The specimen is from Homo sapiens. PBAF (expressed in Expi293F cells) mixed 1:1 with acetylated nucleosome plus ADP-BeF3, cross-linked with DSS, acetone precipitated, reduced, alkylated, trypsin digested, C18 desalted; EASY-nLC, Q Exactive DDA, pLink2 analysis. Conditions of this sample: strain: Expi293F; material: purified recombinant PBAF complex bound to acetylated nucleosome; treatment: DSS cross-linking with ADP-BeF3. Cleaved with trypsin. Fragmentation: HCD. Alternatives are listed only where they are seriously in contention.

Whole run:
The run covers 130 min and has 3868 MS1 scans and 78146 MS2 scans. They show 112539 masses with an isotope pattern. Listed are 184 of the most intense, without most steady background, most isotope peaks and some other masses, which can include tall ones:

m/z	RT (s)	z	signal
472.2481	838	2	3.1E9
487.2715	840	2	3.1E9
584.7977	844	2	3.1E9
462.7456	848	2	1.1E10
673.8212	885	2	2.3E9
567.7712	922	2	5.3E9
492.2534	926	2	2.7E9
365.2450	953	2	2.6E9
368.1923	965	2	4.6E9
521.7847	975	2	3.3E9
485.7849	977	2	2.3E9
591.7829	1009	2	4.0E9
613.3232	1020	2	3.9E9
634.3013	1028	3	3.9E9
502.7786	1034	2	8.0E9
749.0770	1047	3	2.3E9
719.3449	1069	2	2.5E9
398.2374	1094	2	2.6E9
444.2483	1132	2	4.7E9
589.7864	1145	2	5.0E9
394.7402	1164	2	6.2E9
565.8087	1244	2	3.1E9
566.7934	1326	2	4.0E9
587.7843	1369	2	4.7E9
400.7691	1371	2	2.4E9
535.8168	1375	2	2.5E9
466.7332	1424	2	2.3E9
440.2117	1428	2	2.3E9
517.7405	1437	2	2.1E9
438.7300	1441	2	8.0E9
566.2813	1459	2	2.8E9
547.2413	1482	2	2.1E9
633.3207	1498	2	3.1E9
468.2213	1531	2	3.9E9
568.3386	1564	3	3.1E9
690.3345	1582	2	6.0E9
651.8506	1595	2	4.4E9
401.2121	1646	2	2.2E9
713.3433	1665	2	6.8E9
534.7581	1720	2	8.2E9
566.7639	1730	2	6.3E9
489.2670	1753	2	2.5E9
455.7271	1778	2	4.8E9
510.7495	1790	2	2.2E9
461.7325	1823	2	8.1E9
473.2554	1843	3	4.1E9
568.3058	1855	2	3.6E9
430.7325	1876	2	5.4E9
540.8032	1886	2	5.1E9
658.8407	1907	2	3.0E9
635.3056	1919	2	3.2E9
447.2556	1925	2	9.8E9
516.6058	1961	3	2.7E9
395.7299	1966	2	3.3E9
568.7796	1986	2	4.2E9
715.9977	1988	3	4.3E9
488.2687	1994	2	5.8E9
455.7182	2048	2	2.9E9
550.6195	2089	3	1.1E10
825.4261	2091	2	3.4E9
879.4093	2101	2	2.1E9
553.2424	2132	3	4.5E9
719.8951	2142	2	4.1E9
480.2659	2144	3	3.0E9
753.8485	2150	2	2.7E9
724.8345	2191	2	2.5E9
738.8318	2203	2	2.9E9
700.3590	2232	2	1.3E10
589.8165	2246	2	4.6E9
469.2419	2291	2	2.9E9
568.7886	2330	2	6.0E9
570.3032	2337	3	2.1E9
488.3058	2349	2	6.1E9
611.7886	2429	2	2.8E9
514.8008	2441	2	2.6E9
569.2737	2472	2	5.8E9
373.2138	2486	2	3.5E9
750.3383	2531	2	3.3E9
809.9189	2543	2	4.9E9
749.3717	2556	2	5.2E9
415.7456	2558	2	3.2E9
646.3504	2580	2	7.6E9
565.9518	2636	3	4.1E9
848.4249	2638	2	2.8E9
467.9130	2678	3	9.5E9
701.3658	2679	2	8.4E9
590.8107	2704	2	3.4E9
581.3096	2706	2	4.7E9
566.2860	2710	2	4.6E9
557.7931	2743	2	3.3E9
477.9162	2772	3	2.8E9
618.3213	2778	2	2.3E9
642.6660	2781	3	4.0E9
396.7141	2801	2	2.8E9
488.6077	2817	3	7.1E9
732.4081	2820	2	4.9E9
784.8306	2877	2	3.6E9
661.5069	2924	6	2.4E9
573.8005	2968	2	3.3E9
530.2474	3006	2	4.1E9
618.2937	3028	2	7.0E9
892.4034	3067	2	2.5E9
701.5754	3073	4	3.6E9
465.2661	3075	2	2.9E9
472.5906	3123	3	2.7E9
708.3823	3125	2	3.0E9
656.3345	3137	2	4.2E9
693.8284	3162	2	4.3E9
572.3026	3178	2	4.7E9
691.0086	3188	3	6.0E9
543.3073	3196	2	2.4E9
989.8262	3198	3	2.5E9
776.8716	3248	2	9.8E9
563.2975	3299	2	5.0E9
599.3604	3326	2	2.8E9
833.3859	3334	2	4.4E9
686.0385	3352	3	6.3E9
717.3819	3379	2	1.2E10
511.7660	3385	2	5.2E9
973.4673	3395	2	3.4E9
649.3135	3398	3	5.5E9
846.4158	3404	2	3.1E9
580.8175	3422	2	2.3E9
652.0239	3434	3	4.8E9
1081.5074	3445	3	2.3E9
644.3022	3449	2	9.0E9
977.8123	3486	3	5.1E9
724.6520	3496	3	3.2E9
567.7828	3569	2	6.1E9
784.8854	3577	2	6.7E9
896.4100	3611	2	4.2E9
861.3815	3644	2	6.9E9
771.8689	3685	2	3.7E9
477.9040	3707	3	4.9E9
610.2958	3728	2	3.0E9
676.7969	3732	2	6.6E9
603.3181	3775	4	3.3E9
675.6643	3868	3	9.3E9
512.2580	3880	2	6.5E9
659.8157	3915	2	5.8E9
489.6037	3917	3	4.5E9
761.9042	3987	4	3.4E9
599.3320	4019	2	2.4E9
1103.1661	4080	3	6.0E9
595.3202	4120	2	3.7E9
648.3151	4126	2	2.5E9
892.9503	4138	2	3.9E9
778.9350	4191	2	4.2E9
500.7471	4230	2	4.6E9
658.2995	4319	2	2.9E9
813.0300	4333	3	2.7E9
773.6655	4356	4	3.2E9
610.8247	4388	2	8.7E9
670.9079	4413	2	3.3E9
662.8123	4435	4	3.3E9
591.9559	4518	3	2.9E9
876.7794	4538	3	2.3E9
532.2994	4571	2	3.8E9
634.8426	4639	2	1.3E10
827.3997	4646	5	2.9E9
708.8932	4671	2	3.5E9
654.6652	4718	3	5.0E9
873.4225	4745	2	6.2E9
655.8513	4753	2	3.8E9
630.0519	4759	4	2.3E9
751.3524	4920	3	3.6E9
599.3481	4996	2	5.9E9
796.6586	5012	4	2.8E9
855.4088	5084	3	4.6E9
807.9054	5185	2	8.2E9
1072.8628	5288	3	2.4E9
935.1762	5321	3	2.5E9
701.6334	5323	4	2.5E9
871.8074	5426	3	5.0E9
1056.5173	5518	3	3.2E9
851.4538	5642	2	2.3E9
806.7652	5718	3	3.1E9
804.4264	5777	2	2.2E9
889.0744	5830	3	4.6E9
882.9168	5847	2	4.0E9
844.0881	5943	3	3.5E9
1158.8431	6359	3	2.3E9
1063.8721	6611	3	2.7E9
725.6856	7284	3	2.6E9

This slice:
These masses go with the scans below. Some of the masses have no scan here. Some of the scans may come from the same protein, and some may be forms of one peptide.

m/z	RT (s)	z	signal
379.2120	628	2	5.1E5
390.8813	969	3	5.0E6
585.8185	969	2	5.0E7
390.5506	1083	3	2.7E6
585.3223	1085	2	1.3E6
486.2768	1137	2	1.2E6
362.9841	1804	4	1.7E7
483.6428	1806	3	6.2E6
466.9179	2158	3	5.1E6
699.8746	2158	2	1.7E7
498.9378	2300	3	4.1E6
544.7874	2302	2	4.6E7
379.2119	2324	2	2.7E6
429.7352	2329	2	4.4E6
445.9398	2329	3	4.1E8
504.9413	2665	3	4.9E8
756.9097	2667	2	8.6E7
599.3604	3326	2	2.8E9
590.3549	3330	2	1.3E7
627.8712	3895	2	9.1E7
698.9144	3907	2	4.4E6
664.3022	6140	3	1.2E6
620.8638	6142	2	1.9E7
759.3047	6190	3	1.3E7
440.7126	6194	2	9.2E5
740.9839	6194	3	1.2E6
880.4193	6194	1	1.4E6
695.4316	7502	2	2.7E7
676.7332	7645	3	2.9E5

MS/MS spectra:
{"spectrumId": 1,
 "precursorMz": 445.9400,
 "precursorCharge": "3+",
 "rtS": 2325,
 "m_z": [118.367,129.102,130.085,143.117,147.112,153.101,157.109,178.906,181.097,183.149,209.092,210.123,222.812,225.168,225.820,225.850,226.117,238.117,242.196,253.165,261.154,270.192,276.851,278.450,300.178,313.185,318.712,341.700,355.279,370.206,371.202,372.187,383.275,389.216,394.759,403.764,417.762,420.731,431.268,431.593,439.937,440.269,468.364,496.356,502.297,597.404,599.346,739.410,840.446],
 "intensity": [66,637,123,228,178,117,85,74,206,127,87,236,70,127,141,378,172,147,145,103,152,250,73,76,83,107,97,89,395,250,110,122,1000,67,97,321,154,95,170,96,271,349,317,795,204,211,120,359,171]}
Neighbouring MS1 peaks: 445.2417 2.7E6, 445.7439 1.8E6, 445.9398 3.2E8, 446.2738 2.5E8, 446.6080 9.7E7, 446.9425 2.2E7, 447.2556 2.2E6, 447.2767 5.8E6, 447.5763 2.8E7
Proposed peptide: RILLTGT(-18.01)PLQNK [45%]; else RLLLTGT(-18.01)PLQNK [45%]
The I/L forms fit the peaks equally well.
Annotation (best match):
y1: 147.112
y2: 261.154
y3: 389.216
y4: 502.297
y5: 599.346
y5^2+: 300.178
y6^2+: 341.700
y7: 739.410
y7^2+: 370.206
y8: 840.446
y8^2+: 420.731
b2: 270.192
b3: 383.275
b4: 496.356
b5: 597.404
b8^2+: 417.762
y1-18: 129.102
y1-17: 130.085
y3-18: 371.202
y3-17: 372.187
b2-17: 253.165
b6-18^2+: 318.712
a2: 242.196
a3: 355.279
a4: 468.364
precursor-18^3+: 439.937
precursor-17^3+: 440.269
internal-T(-18.01)P-28: 153.101
internal-T(-18.01)P: 181.097
internal-GT(-18.01)P: 238.117

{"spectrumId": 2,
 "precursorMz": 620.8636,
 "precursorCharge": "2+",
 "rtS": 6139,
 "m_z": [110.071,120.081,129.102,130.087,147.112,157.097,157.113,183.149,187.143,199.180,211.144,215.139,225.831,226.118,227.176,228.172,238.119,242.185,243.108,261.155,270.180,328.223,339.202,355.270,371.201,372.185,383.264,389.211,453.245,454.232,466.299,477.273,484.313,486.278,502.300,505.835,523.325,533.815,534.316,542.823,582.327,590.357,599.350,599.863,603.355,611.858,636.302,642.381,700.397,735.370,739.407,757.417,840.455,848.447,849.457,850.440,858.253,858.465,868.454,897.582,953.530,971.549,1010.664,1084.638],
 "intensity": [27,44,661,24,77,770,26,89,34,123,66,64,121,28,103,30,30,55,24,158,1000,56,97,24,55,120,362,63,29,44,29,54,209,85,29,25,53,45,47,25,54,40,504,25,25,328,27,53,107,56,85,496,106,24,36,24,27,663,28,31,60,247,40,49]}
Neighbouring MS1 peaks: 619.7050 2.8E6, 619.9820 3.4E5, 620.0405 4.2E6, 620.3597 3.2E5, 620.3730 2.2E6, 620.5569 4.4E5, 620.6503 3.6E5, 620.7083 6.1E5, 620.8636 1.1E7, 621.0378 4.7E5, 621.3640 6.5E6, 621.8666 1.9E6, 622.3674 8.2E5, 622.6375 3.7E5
Proposed peptide: (+43.01)-ILLTGTPLQNK [45%]; else (+43.01)-LLLTGTPLQNK [45%]
The I/L forms fit the peaks equally well.
Annotation (best match):
y1: 147.112
y2: 261.155
y3: 389.211
y4: 502.300
y5: 599.350
y6: 700.397
y7: 757.417
y8: 858.465
y9: 971.549
y9^2+: 486.278
y10: 1084.638
y10^2+: 542.823
b1: 157.097
b2: 270.180
b3: 383.264
b4: 484.313
b6: 642.381
y1-17: 130.087
y3-18: 371.201
y3-17: 372.185
y5-17: 582.327
y7-18: 739.407
y8-18: 840.455
y9-18: 953.530
y9-18^2+: 477.273
y10-18^2+: 533.815
b4-18: 466.299
b5-18: 523.325
a1: 129.102
a2: 242.185
a3: 355.270
precursor-18^2+: 611.858
internal-PL-28: 183.149
internal-LT-28: 187.143
internal-LL-28: 199.180
internal-PL: 211.144
internal-LT: 215.139
internal-LL: 227.176
internal-QN: 243.108
internal-LLT: 328.223
internal-PLQ: 339.202
internal-PLQN: 453.245
y10-18^2+ M+1: 534.316

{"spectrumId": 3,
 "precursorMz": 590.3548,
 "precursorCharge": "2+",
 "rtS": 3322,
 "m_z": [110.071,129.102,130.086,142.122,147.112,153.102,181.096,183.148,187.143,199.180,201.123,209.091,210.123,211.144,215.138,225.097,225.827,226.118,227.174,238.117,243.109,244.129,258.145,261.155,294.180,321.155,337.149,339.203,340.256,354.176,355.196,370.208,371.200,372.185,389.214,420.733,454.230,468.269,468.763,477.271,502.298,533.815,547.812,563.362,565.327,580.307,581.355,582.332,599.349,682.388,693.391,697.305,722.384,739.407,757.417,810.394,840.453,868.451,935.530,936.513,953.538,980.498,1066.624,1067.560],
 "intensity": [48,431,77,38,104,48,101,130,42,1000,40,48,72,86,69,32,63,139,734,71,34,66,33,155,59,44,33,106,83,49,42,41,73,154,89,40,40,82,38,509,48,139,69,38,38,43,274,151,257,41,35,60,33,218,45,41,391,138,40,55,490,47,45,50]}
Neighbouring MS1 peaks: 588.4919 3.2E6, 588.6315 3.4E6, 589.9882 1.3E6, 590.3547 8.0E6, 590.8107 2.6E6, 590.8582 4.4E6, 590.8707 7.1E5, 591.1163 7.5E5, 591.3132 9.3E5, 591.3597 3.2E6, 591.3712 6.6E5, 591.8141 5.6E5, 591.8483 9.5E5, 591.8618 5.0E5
Proposed peptide: ILLTGT(-18.01)PLQNK [45%]; else LLLTGT(-18.01)PLQNK [45%]
The I/L forms fit the peaks equally well.
Annotation (best match):
y1: 147.112
y2: 261.155
y3: 389.214
y4: 502.298
y5: 599.349
y6: 682.388
y7: 739.407
y7^2+: 370.208
y8: 840.453
y8^2+: 420.733
y9: 953.538
y9^2+: 477.271
y10: 1066.624
y10^2+: 533.815
b2: 227.174
b3: 340.256
y1-18: 129.102
y1-17: 130.086
y2-17: 244.129
y3-18: 371.200
y3-17: 372.185
y7-17: 722.384
y9-18: 935.530
y9-17: 936.513
y9-18^2+: 468.269
y9-17^2+: 468.763
a2: 199.180
internal-T(-18.01)P-28: 153.102
internal-T(-18.01)P: 181.096
internal-PL-28: 183.148
internal-LT-28: 187.143
internal-PL: 211.144
internal-LT: 215.138
internal-GT(-18.01)P: 238.117
internal-QN: 243.109
internal-T(-18.01)PL: 294.180
internal-PLQ: 339.203
internal-LTGT(-18.01): 355.196

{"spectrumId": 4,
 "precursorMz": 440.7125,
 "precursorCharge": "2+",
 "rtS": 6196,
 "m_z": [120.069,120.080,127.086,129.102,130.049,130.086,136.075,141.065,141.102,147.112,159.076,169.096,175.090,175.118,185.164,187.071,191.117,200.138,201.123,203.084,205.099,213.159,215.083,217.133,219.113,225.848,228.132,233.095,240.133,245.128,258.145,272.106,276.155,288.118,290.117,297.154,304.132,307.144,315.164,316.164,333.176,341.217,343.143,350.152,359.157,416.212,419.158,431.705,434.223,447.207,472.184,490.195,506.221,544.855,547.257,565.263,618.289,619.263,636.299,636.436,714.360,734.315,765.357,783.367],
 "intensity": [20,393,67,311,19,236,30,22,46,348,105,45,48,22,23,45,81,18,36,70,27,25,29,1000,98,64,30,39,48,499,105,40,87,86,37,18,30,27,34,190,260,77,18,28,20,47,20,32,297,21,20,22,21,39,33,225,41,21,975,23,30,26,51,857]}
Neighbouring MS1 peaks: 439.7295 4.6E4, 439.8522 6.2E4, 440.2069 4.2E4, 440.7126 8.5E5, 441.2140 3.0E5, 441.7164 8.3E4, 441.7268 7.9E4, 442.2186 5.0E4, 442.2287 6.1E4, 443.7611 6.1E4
Proposed peptide: PFAMTGEK [99%]
Annotation:
y1: 147.112
y2: 276.155
y3: 333.176
y4: 434.223
y5: 565.263
y6: 636.299
y7: 783.367
b2: 245.128
b3: 316.164
b4: 447.207
b7: 734.315
y1-18: 129.102
y1-17: 130.086
y2-18: 258.145
y3-18: 315.164
y4-18: 416.212
y5-18: 547.257
y6-18: 618.289
y7-18: 765.357
a2: 217.133
precursor-18^2+: 431.705
internal-TG-18: 141.065
internal-TG: 159.076
internal-AM-28: 175.090
internal-GE: 187.071
internal-FA-28: 191.117
internal-AM: 203.084
internal-MT-28: 205.099
internal-MT-18: 215.083
internal-FA: 219.113
internal-MT: 233.095
internal-MTG-18: 272.106
internal-TGE: 288.118
internal-MTG: 290.117
internal-AMT: 304.132
internal-FAM: 350.152
internal-MTGE: 419.158
immonium F: 120.080

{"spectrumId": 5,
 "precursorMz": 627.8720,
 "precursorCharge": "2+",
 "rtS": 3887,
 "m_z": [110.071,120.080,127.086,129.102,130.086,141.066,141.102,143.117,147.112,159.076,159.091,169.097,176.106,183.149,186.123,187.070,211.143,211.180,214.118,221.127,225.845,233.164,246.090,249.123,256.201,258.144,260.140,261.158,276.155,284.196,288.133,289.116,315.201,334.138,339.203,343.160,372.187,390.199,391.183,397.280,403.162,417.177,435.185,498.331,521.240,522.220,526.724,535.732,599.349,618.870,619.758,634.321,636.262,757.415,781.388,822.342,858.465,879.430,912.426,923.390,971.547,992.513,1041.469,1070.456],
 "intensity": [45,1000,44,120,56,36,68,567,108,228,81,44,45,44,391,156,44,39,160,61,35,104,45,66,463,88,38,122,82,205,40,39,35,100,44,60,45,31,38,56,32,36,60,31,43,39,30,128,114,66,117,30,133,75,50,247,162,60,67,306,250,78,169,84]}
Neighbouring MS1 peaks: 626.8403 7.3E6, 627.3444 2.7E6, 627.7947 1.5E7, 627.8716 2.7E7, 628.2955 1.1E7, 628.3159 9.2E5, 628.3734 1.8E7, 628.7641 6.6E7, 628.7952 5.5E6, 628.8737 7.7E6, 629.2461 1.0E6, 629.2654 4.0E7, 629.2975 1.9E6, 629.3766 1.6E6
Proposed peptide: (+57.02)-ILLTGTPLQNK [35%]; else (+57.02)-LLLTGTPLQNK [35%]
The I/L forms fit the peaks equally well.
Annotation (best match):
y1: 147.112
y2: 261.158
y5: 599.349
y7: 757.415
y8: 858.465
y9: 971.547
b2: 284.196
b3: 397.280
b4: 498.331
y1-18: 129.102
y1-17: 130.086
y3-17: 372.187
a1: 143.117
a2: 256.201
precursor-18^2+: 618.870
internal-PLQ: 339.203

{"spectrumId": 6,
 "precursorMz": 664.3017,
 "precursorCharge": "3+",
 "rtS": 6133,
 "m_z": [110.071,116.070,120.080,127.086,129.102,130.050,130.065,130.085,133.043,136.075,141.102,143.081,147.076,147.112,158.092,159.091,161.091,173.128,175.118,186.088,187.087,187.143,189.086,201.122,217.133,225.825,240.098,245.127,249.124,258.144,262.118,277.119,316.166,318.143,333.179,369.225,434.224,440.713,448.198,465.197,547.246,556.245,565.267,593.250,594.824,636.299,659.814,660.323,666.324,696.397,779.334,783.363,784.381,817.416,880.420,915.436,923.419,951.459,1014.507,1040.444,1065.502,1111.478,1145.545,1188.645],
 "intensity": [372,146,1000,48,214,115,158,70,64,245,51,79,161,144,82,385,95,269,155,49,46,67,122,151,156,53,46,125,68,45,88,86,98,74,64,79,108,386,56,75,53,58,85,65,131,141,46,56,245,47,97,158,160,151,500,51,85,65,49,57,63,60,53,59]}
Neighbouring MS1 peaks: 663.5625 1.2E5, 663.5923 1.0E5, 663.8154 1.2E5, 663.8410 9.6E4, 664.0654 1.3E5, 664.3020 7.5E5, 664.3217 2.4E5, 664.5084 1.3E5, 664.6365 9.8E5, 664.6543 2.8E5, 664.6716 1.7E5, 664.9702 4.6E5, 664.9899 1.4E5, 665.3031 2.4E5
Compared with scan 4, the neutral mass is about 1110.47 Da heavier. Recurring here: scan 4's y1, y3, y4, y5, y6 and y7.
Proposed peptide: STFEQWFNAPFAMTGEK [99%]
Annotation:
y1: 147.112
y3: 333.179
y4: 434.224
y5: 565.267
y6: 636.299
y7: 783.363
y8: 880.420
y8^2+: 440.713
y9: 951.459
y10: 1065.502
b2: 189.086
b4: 465.197
b5: 593.250
b6: 779.334
b8: 1040.444
b9: 1111.478
y1-18: 129.102
y1-17: 130.085
y2-18: 258.144
y5-18: 547.246
b3-18: 318.143
a2: 161.091
internal-NA-28: 158.092
internal-NA: 186.088
internal-PF-28: 217.133
internal-PF: 245.127
internal-TF: 249.124
internal-FN: 262.118
internal-FE: 277.119
internal-APF: 316.166
internal-WFN: 448.198
immonium F: 120.080
immonium W: 159.091

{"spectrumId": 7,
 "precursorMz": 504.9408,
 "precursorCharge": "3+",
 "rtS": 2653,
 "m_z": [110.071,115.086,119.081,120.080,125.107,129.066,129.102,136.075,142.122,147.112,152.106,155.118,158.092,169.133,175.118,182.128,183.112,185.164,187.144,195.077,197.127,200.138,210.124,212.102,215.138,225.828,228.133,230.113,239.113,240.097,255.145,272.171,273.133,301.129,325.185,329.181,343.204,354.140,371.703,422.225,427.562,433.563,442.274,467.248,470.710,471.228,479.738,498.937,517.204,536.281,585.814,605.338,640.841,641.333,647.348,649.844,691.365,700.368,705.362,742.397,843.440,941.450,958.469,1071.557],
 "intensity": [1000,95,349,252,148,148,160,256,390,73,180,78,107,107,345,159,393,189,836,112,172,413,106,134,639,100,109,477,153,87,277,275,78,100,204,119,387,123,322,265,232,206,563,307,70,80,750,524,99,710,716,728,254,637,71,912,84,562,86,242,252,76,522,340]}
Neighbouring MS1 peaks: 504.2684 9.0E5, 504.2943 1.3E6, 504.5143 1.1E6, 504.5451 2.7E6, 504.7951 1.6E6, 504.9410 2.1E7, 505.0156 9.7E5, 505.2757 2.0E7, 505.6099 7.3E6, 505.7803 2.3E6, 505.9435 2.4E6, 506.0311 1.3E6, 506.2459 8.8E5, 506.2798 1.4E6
Proposed peptide: LTQVLN(+0.98)THYVAPR [99%]
Annotation:
y1: 175.118
y2: 272.171
y5: 605.338
y6: 742.397
y6^2+: 371.703
y7: 843.440
y7^2+: 422.225
y8: 958.469
y8^2+: 479.738
y11^2+: 649.844
y11^3+: 433.563
y12^2+: 700.368
y12^3+: 467.248
b2: 215.138
b9: 1071.557
b9^2+: 536.281
b10^2+: 585.814
y1-17: 158.092
y2-17: 255.145
y8-17: 941.450
y8-17^2+: 471.228
y11-18^2+: 640.841
y11-17^2+: 641.333
y12-18^2+: 691.365
b2-18: 197.127
b3-18: 325.185
a2: 187.144
precursor-18^3+: 498.937
internal-QV-28: 200.138
internal-TQ-18: 212.102
internal-QV: 228.133
internal-TQ: 230.113
internal-TH: 239.113
internal-HY-28: 273.133
internal-HY: 301.129
internal-TQV: 329.181
internal-N(+0.98)TH: 354.140
internal-N(+0.98)THY: 517.204
immonium H: 110.071
immonium Y: 136.075

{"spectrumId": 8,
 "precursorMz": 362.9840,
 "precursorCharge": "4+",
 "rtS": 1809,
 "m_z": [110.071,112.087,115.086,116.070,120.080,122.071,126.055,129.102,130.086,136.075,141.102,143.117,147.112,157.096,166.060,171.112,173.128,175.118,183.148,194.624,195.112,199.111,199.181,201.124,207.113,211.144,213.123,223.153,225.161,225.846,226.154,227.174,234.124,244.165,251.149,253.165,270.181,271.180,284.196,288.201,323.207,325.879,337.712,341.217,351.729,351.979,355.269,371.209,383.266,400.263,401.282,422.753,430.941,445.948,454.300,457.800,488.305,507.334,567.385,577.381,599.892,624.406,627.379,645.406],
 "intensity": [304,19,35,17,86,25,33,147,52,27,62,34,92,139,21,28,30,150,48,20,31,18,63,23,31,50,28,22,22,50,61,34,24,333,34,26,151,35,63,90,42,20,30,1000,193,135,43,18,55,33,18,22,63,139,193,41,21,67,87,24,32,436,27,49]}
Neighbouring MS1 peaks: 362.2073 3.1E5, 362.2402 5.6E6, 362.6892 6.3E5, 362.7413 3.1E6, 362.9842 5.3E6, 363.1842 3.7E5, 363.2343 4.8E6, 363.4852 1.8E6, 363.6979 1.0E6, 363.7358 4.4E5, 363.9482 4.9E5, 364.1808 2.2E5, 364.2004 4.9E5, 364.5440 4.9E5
Proposed peptide: LHK(+57.02)VLRPFLLR [85%]
Annotation:
y1: 175.118
y2: 288.201
y3: 401.282
y5: 645.406
y5^2+: 323.207
y7^2+: 457.800
y8^2+: 507.334
y9^2+: 599.892
y9^3+: 400.263
y10^3+: 445.948
b2: 251.149
a2: 223.153
immonium H: 110.071
immonium R-17: 112.087
immonium F: 120.080

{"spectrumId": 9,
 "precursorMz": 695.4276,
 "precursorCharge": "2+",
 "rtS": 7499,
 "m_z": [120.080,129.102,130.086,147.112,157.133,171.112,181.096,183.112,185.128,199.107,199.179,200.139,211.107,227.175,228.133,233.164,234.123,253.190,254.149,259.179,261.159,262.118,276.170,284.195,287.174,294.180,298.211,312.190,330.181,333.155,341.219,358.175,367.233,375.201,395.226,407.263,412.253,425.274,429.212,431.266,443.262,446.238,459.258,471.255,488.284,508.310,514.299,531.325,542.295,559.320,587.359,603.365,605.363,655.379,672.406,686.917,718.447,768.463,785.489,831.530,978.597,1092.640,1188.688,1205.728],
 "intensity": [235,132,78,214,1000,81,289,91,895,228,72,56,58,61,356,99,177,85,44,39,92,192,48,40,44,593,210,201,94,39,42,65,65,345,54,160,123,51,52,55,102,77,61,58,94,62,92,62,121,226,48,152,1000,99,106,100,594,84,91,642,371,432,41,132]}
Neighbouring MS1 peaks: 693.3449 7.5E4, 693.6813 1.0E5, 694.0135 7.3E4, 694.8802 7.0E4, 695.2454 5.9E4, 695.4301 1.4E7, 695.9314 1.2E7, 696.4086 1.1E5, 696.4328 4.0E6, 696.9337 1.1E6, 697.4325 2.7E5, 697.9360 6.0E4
Proposed peptide: ALLNFLLPTIFK [99%]
Annotation:
y1: 147.112
y2: 294.180
y3: 407.263
y4: 508.310
y5: 605.363
y6: 718.447
y7: 831.530
y8: 978.597
y9: 1092.640
y10: 1205.728
y10^2+: 603.365
b2: 185.128
b3: 298.211
b4: 412.253
b5: 559.320
b6: 672.406
b7: 785.489
y1-18: 129.102
y1-17: 130.086
y2-18: 276.170
y10-17: 1188.688
b4-17: 395.226
b5-17: 542.295
b6-17: 655.379
b7-17: 768.463
a2: 157.133
a5: 531.325
precursor-17^2+: 686.917
internal-PT-28: 171.112
internal-PT-18: 181.096
internal-PT: 199.107
internal-LL-28: 199.179
internal-LN-28: 200.139
internal-LL: 227.175
internal-LN: 228.133
internal-FL-28: 233.164
internal-NF-28: 234.123
internal-FL: 261.159
internal-NF: 262.118
internal-LPT: 312.190
internal-LLN: 341.219
internal-LNF: 375.201
internal-LLPT: 425.274
internal-PTIF: 459.258
internal-LLNF: 488.284
immonium F: 120.080

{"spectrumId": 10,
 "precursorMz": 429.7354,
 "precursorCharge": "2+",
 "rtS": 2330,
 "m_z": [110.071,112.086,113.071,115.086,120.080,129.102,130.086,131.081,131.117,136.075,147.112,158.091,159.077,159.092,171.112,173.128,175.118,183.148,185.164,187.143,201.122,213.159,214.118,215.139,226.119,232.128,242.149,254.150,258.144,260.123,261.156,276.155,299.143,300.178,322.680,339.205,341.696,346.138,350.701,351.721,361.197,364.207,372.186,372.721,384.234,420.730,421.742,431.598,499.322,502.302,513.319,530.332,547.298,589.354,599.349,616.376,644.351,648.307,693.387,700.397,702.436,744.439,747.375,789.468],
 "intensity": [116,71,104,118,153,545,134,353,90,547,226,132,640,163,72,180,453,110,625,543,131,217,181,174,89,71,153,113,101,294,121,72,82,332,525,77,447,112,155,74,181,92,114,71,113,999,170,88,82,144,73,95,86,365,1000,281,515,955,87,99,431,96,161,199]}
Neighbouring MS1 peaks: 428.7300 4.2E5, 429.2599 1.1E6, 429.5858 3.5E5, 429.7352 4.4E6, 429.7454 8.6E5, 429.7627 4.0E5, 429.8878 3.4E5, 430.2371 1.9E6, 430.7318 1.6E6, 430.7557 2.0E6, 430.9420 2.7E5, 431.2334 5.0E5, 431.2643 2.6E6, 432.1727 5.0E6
Proposed peptide: TGTPLQNK [95%]
Annotation:
y1: 147.112
y2: 261.156
y4: 502.302
y5: 599.349
y5^2+: 300.178
y6: 700.397
y6^2+: 350.701
b2: 159.077
b3: 260.123
y1-18: 129.102
y1-17: 130.086
y3-17: 372.186
y6-18^2+: 341.696
a2: 131.081
a3: 232.128
precursor-18^2+: 420.730

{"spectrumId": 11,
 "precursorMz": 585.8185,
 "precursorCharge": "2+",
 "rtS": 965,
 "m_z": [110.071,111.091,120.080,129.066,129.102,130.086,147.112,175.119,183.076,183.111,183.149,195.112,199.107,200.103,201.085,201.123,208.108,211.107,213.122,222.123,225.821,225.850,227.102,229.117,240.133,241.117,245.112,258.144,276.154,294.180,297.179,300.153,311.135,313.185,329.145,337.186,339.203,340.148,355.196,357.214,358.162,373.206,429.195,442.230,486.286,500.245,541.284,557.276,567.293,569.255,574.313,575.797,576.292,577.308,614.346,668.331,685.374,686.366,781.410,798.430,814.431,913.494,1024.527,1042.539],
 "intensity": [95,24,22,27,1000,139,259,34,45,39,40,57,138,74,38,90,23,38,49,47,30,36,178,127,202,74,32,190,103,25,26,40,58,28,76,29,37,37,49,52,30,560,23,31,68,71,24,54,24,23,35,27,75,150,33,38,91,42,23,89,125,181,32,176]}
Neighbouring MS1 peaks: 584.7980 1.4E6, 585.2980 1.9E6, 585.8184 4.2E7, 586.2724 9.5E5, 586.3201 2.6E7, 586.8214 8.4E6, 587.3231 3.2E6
Proposed peptide: KEVEAQLPEK [99%]
Annotation:
y1: 147.112
y2: 276.154
y3: 373.206
y4: 486.286
y5: 614.346
y7: 814.431
y8: 913.494
y9: 1042.539
b2: 258.144
b3: 357.214
b7: 798.430
b9: 1024.527
y1-18: 129.102
y1-17: 130.086
y3-18: 355.196
b2-18: 240.133
b2-17: 241.117
b3-18: 339.203
b6-17: 668.331
b7-17: 781.410
precursor-17^2+: 577.308
internal-EA-18: 183.076
internal-PE-28: 199.107
internal-AQ: 200.103
internal-EA: 201.085
internal-EV-28: 201.123
internal-EV-18: 211.107
internal-PE: 227.102
internal-EV: 229.117
internal-VEA: 300.153
internal-EAQ-18: 311.135
internal-AQL: 313.185
internal-EAQ: 329.145
internal-EVE-18: 340.148
internal-EVE: 358.162
internal-EVEA: 429.195
internal-EAQL: 442.230

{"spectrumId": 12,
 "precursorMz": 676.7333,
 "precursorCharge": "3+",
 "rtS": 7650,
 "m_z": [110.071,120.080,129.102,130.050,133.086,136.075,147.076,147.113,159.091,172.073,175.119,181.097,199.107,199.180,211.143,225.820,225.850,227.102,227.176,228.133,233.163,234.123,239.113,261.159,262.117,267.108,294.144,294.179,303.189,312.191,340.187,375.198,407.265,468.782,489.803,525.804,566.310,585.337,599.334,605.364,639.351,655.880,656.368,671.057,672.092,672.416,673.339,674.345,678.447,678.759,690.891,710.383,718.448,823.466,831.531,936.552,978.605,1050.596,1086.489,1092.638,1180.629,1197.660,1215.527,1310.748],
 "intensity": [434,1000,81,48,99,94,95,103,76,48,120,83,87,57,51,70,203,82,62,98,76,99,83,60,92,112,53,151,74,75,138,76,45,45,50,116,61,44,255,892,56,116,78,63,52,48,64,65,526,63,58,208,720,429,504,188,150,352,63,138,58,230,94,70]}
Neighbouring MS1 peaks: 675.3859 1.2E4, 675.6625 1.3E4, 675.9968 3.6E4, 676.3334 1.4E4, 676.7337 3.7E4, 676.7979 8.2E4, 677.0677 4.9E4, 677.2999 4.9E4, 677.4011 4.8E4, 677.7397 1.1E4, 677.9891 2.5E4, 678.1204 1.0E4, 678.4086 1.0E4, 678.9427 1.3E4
Relative to scan 9, the neutral mass is about 638.34 Da heavier. Shared peaks include that scan's y1, y2, y3, y5, y6, y7, y8 and y9. Shifted by that mass: that scan's b2 to 823.466 (b7 here), b3 to 936.552 (b8 here), b4 to 1050.596 (b9 here), b5 to 1197.660 (b10 here), b6 to 1310.748 (b11 here).
Proposed peptide: LPELWALLNFLLPTIFK [99%]
Annotation:
y1: 147.113
y2: 294.179
y3: 407.265
y5: 605.364
y5^2+: 303.189
y6: 718.448
y7: 831.531
y8: 978.605
y8^2+: 489.803
y9: 1092.638
b2: 211.143
b3: 340.187
b5: 639.351
b6: 710.383
b7: 823.466
b8: 936.552
b9: 1050.596
b10: 1197.660
b11: 1310.748
y1-18: 129.102
b10-17: 1180.629
a3: 312.191
precursor-17^3+: 671.057
internal-PT-18: 181.097
internal-PT: 199.107
internal-LL-28: 199.180
internal-PE: 227.102
internal-LL: 227.176
internal-LN: 228.133
internal-FL-28: 233.163
internal-NF-28: 234.123
internal-FL: 261.159
internal-NF: 262.117
internal-LNF: 375.198
immonium F: 120.080
immonium W: 159.091

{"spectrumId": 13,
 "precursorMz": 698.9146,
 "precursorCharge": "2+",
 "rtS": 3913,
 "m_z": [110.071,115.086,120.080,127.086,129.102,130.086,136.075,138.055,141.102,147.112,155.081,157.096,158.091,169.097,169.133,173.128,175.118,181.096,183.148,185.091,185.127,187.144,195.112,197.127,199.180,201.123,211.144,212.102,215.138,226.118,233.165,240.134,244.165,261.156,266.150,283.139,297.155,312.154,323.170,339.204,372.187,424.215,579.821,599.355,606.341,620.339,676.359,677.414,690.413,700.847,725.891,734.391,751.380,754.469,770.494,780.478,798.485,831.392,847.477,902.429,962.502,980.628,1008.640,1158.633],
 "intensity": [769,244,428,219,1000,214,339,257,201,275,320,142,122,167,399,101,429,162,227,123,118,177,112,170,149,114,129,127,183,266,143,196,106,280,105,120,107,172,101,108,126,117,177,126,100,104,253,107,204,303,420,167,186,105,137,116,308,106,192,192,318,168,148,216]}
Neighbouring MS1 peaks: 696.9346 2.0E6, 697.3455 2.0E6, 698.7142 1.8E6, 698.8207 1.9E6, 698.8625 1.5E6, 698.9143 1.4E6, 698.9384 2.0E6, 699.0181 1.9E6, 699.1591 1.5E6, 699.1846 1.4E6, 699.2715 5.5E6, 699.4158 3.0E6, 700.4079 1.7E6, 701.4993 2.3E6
Proposed peptide: (+43.01)-RILLTGTPLQNK [20%]; else (+43.01)-RLLLTGTPLQNK [20%]
The I/L forms fit the peaks equally well.
Annotation (best match):
y1: 147.112
y2: 261.156
y5: 599.355
b7: 798.485
b9: 1008.640
y1-18: 129.102
y1-17: 130.086
y3-17: 372.187
b7-18: 780.478
a7: 770.494
a9: 980.628
precursor-17^2+: 690.413

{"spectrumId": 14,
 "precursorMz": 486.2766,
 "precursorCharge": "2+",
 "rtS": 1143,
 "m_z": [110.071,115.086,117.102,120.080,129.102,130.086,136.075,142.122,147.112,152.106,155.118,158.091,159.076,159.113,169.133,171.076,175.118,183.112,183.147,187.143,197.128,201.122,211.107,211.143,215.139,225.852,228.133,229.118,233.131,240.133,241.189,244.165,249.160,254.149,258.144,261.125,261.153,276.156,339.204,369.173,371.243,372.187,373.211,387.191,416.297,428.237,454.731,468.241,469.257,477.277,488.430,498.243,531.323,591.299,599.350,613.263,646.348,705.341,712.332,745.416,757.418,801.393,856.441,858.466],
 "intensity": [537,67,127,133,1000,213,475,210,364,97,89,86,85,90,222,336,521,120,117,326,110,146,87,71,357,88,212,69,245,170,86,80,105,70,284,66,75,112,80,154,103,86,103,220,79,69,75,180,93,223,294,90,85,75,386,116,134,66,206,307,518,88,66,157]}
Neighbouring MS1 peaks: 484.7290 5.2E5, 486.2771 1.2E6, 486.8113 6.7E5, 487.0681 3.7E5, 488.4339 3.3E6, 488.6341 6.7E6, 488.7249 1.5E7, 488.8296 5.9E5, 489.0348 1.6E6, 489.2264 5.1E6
Compared with scan 10, the neutral mass is about 113.08 Da heavier. The peaks in common include that scan's y1, y2 and y5. Shifted by that mass: scan 10's b3 to 373.211 (b4 here).
Proposed peptide: LTGTPLQNK [99%]
Annotation:
y1: 147.112
y2: 261.153
y5: 599.350
y7: 757.418
y8: 858.466
b2: 215.139
b4: 373.211
y1-18: 129.102
y1-17: 130.086
y3-17: 372.187
b2-18: 197.128
b3-18: 254.149
a2: 187.143
a3: 244.165
precursor-18^2+: 477.277
internal-PLQ: 339.204

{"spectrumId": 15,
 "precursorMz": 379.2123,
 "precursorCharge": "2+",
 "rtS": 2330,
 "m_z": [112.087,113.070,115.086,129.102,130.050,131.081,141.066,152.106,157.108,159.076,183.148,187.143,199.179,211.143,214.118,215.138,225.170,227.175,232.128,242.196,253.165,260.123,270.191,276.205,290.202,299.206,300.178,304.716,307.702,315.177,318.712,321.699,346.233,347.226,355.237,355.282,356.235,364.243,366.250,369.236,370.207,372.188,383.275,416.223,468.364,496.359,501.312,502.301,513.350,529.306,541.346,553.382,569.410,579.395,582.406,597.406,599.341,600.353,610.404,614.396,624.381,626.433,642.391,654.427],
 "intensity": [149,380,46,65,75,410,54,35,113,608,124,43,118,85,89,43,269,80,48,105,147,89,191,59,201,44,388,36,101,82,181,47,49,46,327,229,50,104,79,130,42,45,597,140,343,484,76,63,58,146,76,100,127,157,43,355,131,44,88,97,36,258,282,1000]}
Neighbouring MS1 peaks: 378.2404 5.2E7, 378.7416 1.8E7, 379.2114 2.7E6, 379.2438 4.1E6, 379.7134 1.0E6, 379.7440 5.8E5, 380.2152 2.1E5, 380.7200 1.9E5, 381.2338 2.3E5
Proposed peptide: no peptide assigned

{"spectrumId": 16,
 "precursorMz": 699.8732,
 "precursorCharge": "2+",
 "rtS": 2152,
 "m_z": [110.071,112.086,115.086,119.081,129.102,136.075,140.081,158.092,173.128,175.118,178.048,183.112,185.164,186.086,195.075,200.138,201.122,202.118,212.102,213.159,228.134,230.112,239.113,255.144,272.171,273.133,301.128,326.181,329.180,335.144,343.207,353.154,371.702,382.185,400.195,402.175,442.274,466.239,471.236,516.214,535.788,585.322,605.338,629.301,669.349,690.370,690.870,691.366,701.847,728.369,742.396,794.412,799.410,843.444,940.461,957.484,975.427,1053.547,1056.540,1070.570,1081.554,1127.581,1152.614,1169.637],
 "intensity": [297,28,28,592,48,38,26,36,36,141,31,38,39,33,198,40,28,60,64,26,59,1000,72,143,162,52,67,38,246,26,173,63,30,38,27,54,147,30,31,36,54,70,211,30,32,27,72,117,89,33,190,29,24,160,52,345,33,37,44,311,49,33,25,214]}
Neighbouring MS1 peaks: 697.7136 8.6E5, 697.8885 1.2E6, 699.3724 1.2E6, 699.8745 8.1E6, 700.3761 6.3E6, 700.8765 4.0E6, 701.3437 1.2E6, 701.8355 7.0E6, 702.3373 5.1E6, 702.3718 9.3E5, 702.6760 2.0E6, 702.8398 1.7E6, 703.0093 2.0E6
Relative to scan 7, this peptide measures about 114.07 Da lighter. Recurring here: scan 7's y1, y2, y5, y6, y6^2+ and y7.
Proposed peptide: TQVLNTHYVAPR [99%]
Annotation:
y1: 175.118
y2: 272.171
y3: 343.207
y5: 605.338
y6: 742.396
y6^2+: 371.702
y7: 843.444
y9: 1070.570
y9^2+: 535.788
y10: 1169.637
y10^2+: 585.322
b2: 230.112
b3: 329.180
b7: 794.412
b9: 1056.540
b10: 1127.581
y1-17: 158.092
y2-17: 255.144
y3-17: 326.181
y9-17: 1053.547
y10-17: 1152.614
b2-18: 212.102
a2: 202.118
precursor-18^2+: 690.870
precursor-17^2+: 691.366
internal-VL-28: 185.164
internal-QV-28: 200.138
internal-VL: 213.159
internal-QV: 228.134
internal-TH: 239.113
internal-HY-28: 273.133
internal-HY: 301.128
internal-NTH-18: 335.144
internal-NTH: 353.154
internal-HYV: 400.195
internal-THY: 402.175
internal-LNTH: 466.239
internal-HYVA: 471.236
internal-NTHY: 516.214
immonium H: 110.071
immonium R-17: 112.086
immonium Y: 136.075

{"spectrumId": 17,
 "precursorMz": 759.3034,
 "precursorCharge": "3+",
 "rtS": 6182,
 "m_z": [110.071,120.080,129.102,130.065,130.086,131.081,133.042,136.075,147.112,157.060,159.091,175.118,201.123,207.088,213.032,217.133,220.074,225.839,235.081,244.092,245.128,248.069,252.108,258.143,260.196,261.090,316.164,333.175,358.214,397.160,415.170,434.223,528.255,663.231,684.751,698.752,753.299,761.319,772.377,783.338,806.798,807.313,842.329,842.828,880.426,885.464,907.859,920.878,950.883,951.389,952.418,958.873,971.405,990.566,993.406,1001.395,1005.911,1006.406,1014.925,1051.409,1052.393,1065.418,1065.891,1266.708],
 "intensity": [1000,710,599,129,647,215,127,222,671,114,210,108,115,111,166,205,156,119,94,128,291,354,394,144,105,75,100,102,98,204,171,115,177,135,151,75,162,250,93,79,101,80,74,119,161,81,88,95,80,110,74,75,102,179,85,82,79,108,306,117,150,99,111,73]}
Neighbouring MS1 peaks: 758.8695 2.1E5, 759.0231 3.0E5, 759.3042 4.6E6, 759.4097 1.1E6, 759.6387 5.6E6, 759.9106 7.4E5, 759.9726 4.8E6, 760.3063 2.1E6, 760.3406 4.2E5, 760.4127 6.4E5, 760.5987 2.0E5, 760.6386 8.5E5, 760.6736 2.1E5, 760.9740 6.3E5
Proposed peptide: SC(+57.02)STFEQWFNAPFAMTGEK and a calcium ion in place of two protons (+37.947 Da), position not fixed by the fragments [40%]
Annotation:
y1: 147.112
y3: 333.175
y4: 434.223
y8: 880.426
y15^2+: 920.878
y16^2+: 971.405
y17^2+: 1014.925
b2: 248.069
y1-18: 129.102
y1-17: 130.086
y2-18: 258.143
y17-18^2+: 1005.911
y17-17^2+: 1006.406
a2: 220.074
precursor-18^3+: 753.299
internal-APF: 316.164
immonium F: 120.080
immonium C(cam): 133.042
immonium W: 159.091

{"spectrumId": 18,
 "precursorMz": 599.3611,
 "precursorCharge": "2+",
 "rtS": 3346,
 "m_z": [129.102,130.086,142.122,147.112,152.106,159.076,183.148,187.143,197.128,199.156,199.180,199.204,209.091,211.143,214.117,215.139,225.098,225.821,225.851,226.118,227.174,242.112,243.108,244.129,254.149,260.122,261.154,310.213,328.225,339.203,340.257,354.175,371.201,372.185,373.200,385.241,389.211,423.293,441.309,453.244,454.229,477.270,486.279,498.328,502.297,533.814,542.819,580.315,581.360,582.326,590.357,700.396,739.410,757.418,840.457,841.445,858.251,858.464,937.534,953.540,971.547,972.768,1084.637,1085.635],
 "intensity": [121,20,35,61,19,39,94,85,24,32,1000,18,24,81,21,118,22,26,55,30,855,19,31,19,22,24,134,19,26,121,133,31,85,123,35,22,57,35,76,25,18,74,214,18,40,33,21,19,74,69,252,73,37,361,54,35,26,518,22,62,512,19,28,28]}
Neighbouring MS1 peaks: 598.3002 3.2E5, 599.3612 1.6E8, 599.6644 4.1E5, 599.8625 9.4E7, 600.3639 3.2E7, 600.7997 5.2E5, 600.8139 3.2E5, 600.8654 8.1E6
Proposed peptide: ILLTGTPLQNK [50%]; else LLLTGTPLQNK [50%]
The I/L forms fit the peaks equally well.
Annotation (best match):
y1: 147.112
y2: 261.154
y3: 389.211
y4: 502.297
y6: 700.396
y7: 757.418
y8: 858.464
y9: 971.547
y9^2+: 486.279
y10: 1084.637
y10^2+: 542.819
b2: 227.174
b3: 340.257
b4: 441.309
b5: 498.328
y1-18: 129.102
y1-17: 130.086
y2-17: 244.129
y3-18: 371.201
y3-17: 372.185
y5-17: 582.326
y7-18: 739.410
y8-18: 840.457
y8-17: 841.445
y9-18: 953.540
y9-18^2+: 477.270
y10-18^2+: 533.814
b4-18: 423.293
b6-18: 581.360
a2: 199.180
precursor-18^2+: 590.357
internal-TG: 159.076
internal-PL-28: 183.148
internal-LT-28: 187.143
internal-LT-18: 197.128
internal-PL: 211.143
internal-LT: 215.139
internal-TGT-18: 242.112
internal-QN: 243.108
internal-TGT: 260.122
internal-PLQ: 339.203
internal-LLTG: 385.241
internal-PLQN: 453.244
y10 M+1: 1085.635

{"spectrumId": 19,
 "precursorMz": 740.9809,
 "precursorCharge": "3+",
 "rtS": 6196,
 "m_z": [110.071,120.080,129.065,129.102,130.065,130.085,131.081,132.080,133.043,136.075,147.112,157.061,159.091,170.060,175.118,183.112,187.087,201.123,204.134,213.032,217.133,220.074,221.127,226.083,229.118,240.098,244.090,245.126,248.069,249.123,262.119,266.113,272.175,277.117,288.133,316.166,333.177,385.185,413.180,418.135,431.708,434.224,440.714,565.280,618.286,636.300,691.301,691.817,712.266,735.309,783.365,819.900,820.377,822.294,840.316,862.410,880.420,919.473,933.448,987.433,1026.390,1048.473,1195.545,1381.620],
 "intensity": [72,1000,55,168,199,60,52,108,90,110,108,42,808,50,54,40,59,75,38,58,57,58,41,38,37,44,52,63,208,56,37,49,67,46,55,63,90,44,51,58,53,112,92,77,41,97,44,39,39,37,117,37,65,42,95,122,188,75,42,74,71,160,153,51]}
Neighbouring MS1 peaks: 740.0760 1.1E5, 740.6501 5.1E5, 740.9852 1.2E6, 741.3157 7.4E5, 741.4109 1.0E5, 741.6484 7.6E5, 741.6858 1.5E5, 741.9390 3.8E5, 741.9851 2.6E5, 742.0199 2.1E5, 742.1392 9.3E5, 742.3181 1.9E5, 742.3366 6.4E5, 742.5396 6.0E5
Relative to scan 6, this peptide measures about 230.04 Da heavier. Shared peaks include scan 6's y1, y3, y4, y6, y7, y8 and y8^2+.
Proposed peptide: SC(+57.02)STFEQWFN(-17.03)APFAMTGEK [75%]
Annotation:
y1: 147.112
y3: 333.177
y4: 434.224
y6: 636.300
y7: 783.365
y8: 880.420
y8^2+: 440.714
y10: 1048.473
y11: 1195.545
y12: 1381.620
y17^2+: 987.433
b2: 248.069
b7: 840.316
b8: 1026.390
y1-18: 129.102
y1-17: 130.085
y6-18: 618.286
y8-18: 862.410
y8-18^2+: 431.708
y9-18: 933.448
b4-18: 418.135
a2: 220.074
precursor-17^3+: 735.309
internal-PF-28: 217.133
internal-TF-28: 221.127
internal-PF: 245.126
internal-TF: 249.123
internal-N(-17.03)AP: 266.113
internal-FE: 277.117
internal-APF: 316.166
internal-FN(-17.03)AP: 413.180
immonium F: 120.080
immonium C(cam): 133.043
immonium W: 159.091

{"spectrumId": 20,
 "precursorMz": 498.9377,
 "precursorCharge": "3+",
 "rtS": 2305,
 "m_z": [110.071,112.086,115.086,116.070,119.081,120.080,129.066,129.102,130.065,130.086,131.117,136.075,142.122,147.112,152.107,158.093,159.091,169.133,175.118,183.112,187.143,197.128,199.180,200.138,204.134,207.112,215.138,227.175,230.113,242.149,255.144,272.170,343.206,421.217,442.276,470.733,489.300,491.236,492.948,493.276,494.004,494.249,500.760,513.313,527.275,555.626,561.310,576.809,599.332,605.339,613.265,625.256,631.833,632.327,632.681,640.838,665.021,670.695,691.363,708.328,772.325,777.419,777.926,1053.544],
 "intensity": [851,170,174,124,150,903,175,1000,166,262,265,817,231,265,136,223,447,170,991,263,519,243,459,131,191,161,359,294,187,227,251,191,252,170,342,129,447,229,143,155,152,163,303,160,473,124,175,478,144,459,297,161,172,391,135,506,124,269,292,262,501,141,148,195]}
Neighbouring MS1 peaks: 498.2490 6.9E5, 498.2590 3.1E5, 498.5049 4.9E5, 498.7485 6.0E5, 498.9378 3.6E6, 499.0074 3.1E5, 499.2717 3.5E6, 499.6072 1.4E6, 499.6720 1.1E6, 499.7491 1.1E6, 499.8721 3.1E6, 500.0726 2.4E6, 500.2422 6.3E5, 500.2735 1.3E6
Compared with scan 7, the neutral mass is about 18.01 Da lighter. The peaks in common include scan 7's b2, y1, y2 and y5. Shifted by that mass, divided by the ion's charge: that scan's b9 to 1053.544, b9^2+ to 527.275, b10^2+ to 576.809, y8^2+ to 470.733, y11^2+ to 640.838.
Proposed peptide: LTQVLN(-17.03)THYVAPR [70%]
Annotation:
y1: 175.118
y2: 272.170
y3: 343.206
y4: 442.276
y5: 605.339
y8^2+: 470.733
y11^2+: 640.838
y12^2+: 691.363
b2: 215.138
b9: 1053.544
b9^2+: 527.275
b10^2+: 576.809
y1-17: 158.093
y2-17: 255.144
y11-18^2+: 631.833
y11-17^2+: 632.327
b2-18: 197.128
a2: 187.143
internal-TQ: 230.113
immonium H: 110.071
immonium R-17: 112.086
immonium Y: 136.075

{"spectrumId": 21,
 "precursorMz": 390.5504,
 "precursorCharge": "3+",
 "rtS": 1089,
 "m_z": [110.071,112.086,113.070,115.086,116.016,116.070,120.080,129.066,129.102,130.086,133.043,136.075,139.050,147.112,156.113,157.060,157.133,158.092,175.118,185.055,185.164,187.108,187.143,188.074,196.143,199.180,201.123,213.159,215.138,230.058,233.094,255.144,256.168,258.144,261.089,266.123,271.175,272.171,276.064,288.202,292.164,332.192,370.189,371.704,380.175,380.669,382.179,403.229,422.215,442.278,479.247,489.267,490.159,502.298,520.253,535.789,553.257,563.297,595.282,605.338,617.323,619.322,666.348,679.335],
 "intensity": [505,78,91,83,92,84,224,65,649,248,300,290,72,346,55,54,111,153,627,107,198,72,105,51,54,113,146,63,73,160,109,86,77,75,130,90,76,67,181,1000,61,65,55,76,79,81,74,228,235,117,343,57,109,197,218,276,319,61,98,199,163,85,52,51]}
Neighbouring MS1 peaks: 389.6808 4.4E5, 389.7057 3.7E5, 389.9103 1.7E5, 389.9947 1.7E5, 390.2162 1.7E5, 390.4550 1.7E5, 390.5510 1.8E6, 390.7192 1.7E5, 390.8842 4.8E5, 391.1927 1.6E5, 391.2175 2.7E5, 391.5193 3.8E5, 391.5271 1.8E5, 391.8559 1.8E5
Relative to scan 16, this peptide measures about 229.10 Da lighter. The peaks in common include scan 16's y1, y2, y5, y6^2+ and y9^2+.
Proposed peptide: VLNTHYVAPR [99%]
Annotation:
y1: 175.118
y2: 272.171
y4: 442.278
y5: 605.338
y6^2+: 371.704
y8^2+: 479.247
y9^2+: 535.789
b2: 213.159
y1-17: 158.092
y2-17: 255.144
b9-18^2+: 489.267
a2: 185.164
immonium H: 110.071
immonium R-17: 112.086
immonium Y: 136.075

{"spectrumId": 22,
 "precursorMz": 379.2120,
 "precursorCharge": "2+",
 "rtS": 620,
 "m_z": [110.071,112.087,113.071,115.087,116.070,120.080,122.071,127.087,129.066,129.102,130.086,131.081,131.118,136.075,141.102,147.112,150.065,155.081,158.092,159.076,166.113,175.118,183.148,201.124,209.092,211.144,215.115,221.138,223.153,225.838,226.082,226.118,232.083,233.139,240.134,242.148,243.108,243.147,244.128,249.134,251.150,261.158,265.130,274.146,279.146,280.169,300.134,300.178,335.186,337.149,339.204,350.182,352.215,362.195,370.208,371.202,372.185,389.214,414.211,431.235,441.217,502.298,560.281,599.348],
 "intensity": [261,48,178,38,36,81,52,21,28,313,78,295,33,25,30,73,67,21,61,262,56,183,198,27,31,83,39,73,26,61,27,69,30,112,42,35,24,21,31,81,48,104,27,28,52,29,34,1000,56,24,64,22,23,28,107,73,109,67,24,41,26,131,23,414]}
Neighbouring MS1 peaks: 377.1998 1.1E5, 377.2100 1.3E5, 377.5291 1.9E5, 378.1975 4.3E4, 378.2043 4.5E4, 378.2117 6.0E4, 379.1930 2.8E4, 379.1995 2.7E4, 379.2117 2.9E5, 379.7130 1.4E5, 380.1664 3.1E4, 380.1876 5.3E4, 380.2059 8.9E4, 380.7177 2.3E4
Relative to scan 10, this peptide measures about 101.05 Da lighter. The peaks in common include that scan's y1, y2, y4, y5 and y5^2+. Shifted by that mass: scan 10's b3 to 159.076 (b2 here).
Proposed peptide: GTPLQNK [99%]
Annotation:
y1: 147.112
y2: 261.158
y3: 389.214
y4: 502.298
y5: 599.348
y5^2+: 300.178
b2: 159.076
y1-18: 129.102
y1-17: 130.086
y2-17: 244.128
y3-18: 371.202
y3-17: 372.185
a2: 131.081
precursor-18^2+: 370.208
internal-PL-28: 183.148
internal-PL: 211.144
internal-QN-28: 215.115
internal-LQ: 242.148
internal-QN: 243.108
internal-PLQ: 339.204

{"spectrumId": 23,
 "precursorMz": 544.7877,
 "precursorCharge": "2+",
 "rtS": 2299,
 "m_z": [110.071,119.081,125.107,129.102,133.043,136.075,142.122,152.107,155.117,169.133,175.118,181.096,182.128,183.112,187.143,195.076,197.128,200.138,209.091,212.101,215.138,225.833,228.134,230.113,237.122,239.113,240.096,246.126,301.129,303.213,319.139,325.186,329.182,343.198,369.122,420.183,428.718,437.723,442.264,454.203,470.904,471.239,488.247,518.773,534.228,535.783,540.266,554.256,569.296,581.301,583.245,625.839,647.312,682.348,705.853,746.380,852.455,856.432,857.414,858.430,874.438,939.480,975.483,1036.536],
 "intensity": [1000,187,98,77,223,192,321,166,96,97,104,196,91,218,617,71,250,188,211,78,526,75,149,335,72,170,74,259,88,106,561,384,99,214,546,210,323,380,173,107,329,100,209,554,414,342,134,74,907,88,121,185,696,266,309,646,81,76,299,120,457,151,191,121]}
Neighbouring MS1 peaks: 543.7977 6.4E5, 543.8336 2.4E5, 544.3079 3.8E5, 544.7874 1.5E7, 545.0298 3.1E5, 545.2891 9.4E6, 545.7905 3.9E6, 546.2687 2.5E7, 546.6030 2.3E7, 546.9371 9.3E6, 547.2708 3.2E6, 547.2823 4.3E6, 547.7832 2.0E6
Against scan 7, this peptide measures about 424.24 Da lighter. Shared peaks include scan 7's b2. Moved by the same mass, divided by the ion's charge: scan 7's y8 to 534.228 (y4 here), y11^2+ to 437.723 (y7^2+ here), y12^2+ to 488.247 (y8^2+ here).
Proposed peptide: LTQVLNTHY [99%]
Annotation:
y2: 319.139
y3: 420.183
y4: 534.228
y5: 647.312
y6: 746.380
y7: 874.438
y7^2+: 437.723
y8: 975.483
y8^2+: 488.247
b2: 215.138
b3: 343.198
b4: 442.264
y2-18: 301.129
y7-18: 856.432
y7-17: 857.414
y7-18^2+: 428.718
b2-18: 197.128
b3-18: 325.186
a2: 187.143
precursor-18^2+: 535.783
internal-QV-28: 200.138
internal-TQ-18: 212.101
internal-QV: 228.134
internal-TQ: 230.113
internal-TH: 239.113
internal-TQV: 329.182
immonium H: 110.071
immonium Y: 136.075

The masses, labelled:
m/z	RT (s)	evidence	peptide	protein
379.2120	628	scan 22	GTPLQNK	SMARCA4 (or a close relative)
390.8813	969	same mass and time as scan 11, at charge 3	KEVEAQLPEK	SMARCA4
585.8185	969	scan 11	KEVEAQLPEK	SMARCA4
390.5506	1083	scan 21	VLNTHYVAPR	SMARCA4 (or a close relative)
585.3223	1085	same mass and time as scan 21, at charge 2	VLNTHYVAPR	SMARCA4 (or a close relative)
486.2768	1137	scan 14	LTGTPLQNK	SMARCA4 (or a close relative)
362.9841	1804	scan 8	LHK(+57.02)VLRPFLLR	SMARCA4 (or a close relative)
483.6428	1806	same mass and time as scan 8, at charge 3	LHK(+57.02)VLRPFLLR	SMARCA4 (or a close relative)
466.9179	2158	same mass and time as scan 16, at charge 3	TQVLNTHYVAPR	SMARCA4 (or a close relative)
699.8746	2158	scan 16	TQVLNTHYVAPR	SMARCA4 (or a close relative)
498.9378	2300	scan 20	LTQVLN(-17.03)THYVAPR (uncertain)	SMARCA4 (or a close relative), if the peptide is right
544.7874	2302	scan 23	LTQVLNTHY	SMARCA4 (or a close relative)
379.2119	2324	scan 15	not assigned	-
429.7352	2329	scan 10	TGTPLQNK	SMARCA4 (or a close relative)
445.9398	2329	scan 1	RILLTGT(-18.01)PLQNK (I or L uncertain)	SMARCA4 (or a close relative)
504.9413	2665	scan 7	LTQVLN(+0.98)THYVAPR	SMARCA4 (or a close relative)
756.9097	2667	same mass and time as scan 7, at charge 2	LTQVLN(+0.98)THYVAPR	SMARCA4 (or a close relative)
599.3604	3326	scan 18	ILLTGTPLQNK (I or L uncertain)	SMARCA4 (or a close relative)
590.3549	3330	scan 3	ILLTGT(-18.01)PLQNK (I or L uncertain)	SMARCA4 (or a close relative)
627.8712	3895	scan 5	(+57.02)-ILLTGTPLQNK (only a guess)	SMARCA4 (or a close relative), if the peptide is right
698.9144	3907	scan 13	(+43.01)-RILLTGTPLQNK (only a guess)	SMARCA4 (or a close relative), if the peptide is right
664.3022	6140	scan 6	STFEQWFNAPFAMTGEK	SMARCA4
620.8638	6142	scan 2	(+43.01)-ILLTGTPLQNK (I or L uncertain)	SMARCA4 (or a close relative)
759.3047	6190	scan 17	SC(+57.02)STFEQWFNAPFAMTGEK and a calcium ion in place of two protons (+37.947 Da), position not fixed by the fragments (only a guess)	SMARCA4, if the peptide is right
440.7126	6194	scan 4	PFAMTGEK	SMARCA4
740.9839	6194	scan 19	SC(+57.02)STFEQWFN(-17.03)APFAMTGEK (uncertain)	SMARCA4, if the peptide is right
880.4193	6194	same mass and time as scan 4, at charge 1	PFAMTGEK	SMARCA4
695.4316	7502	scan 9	ALLNFLLPTIFK	SMARCA4 (or a close relative)
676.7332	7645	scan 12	LPELWALLNFLLPTIFK	SMARCA4 (or a close relative)

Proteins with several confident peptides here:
- Scans 1, 2, 3, 4, 6, 7, 8, 9, 10, 11, 12, 14, 16, 18, 21, 22 and 23: 15 peptides of SWI/SNF-related matrix-associated actin-dependent regulator of chromatin subfamily A member 4 (SMARCA4, P51532). These scans cover residues 893-934, 937-953, 968-978 and 982-991 of its 1647 residues. 12 of the peptides could also come from a close relative. Scans 5, 13, 17, 19 and 20 may belong here too.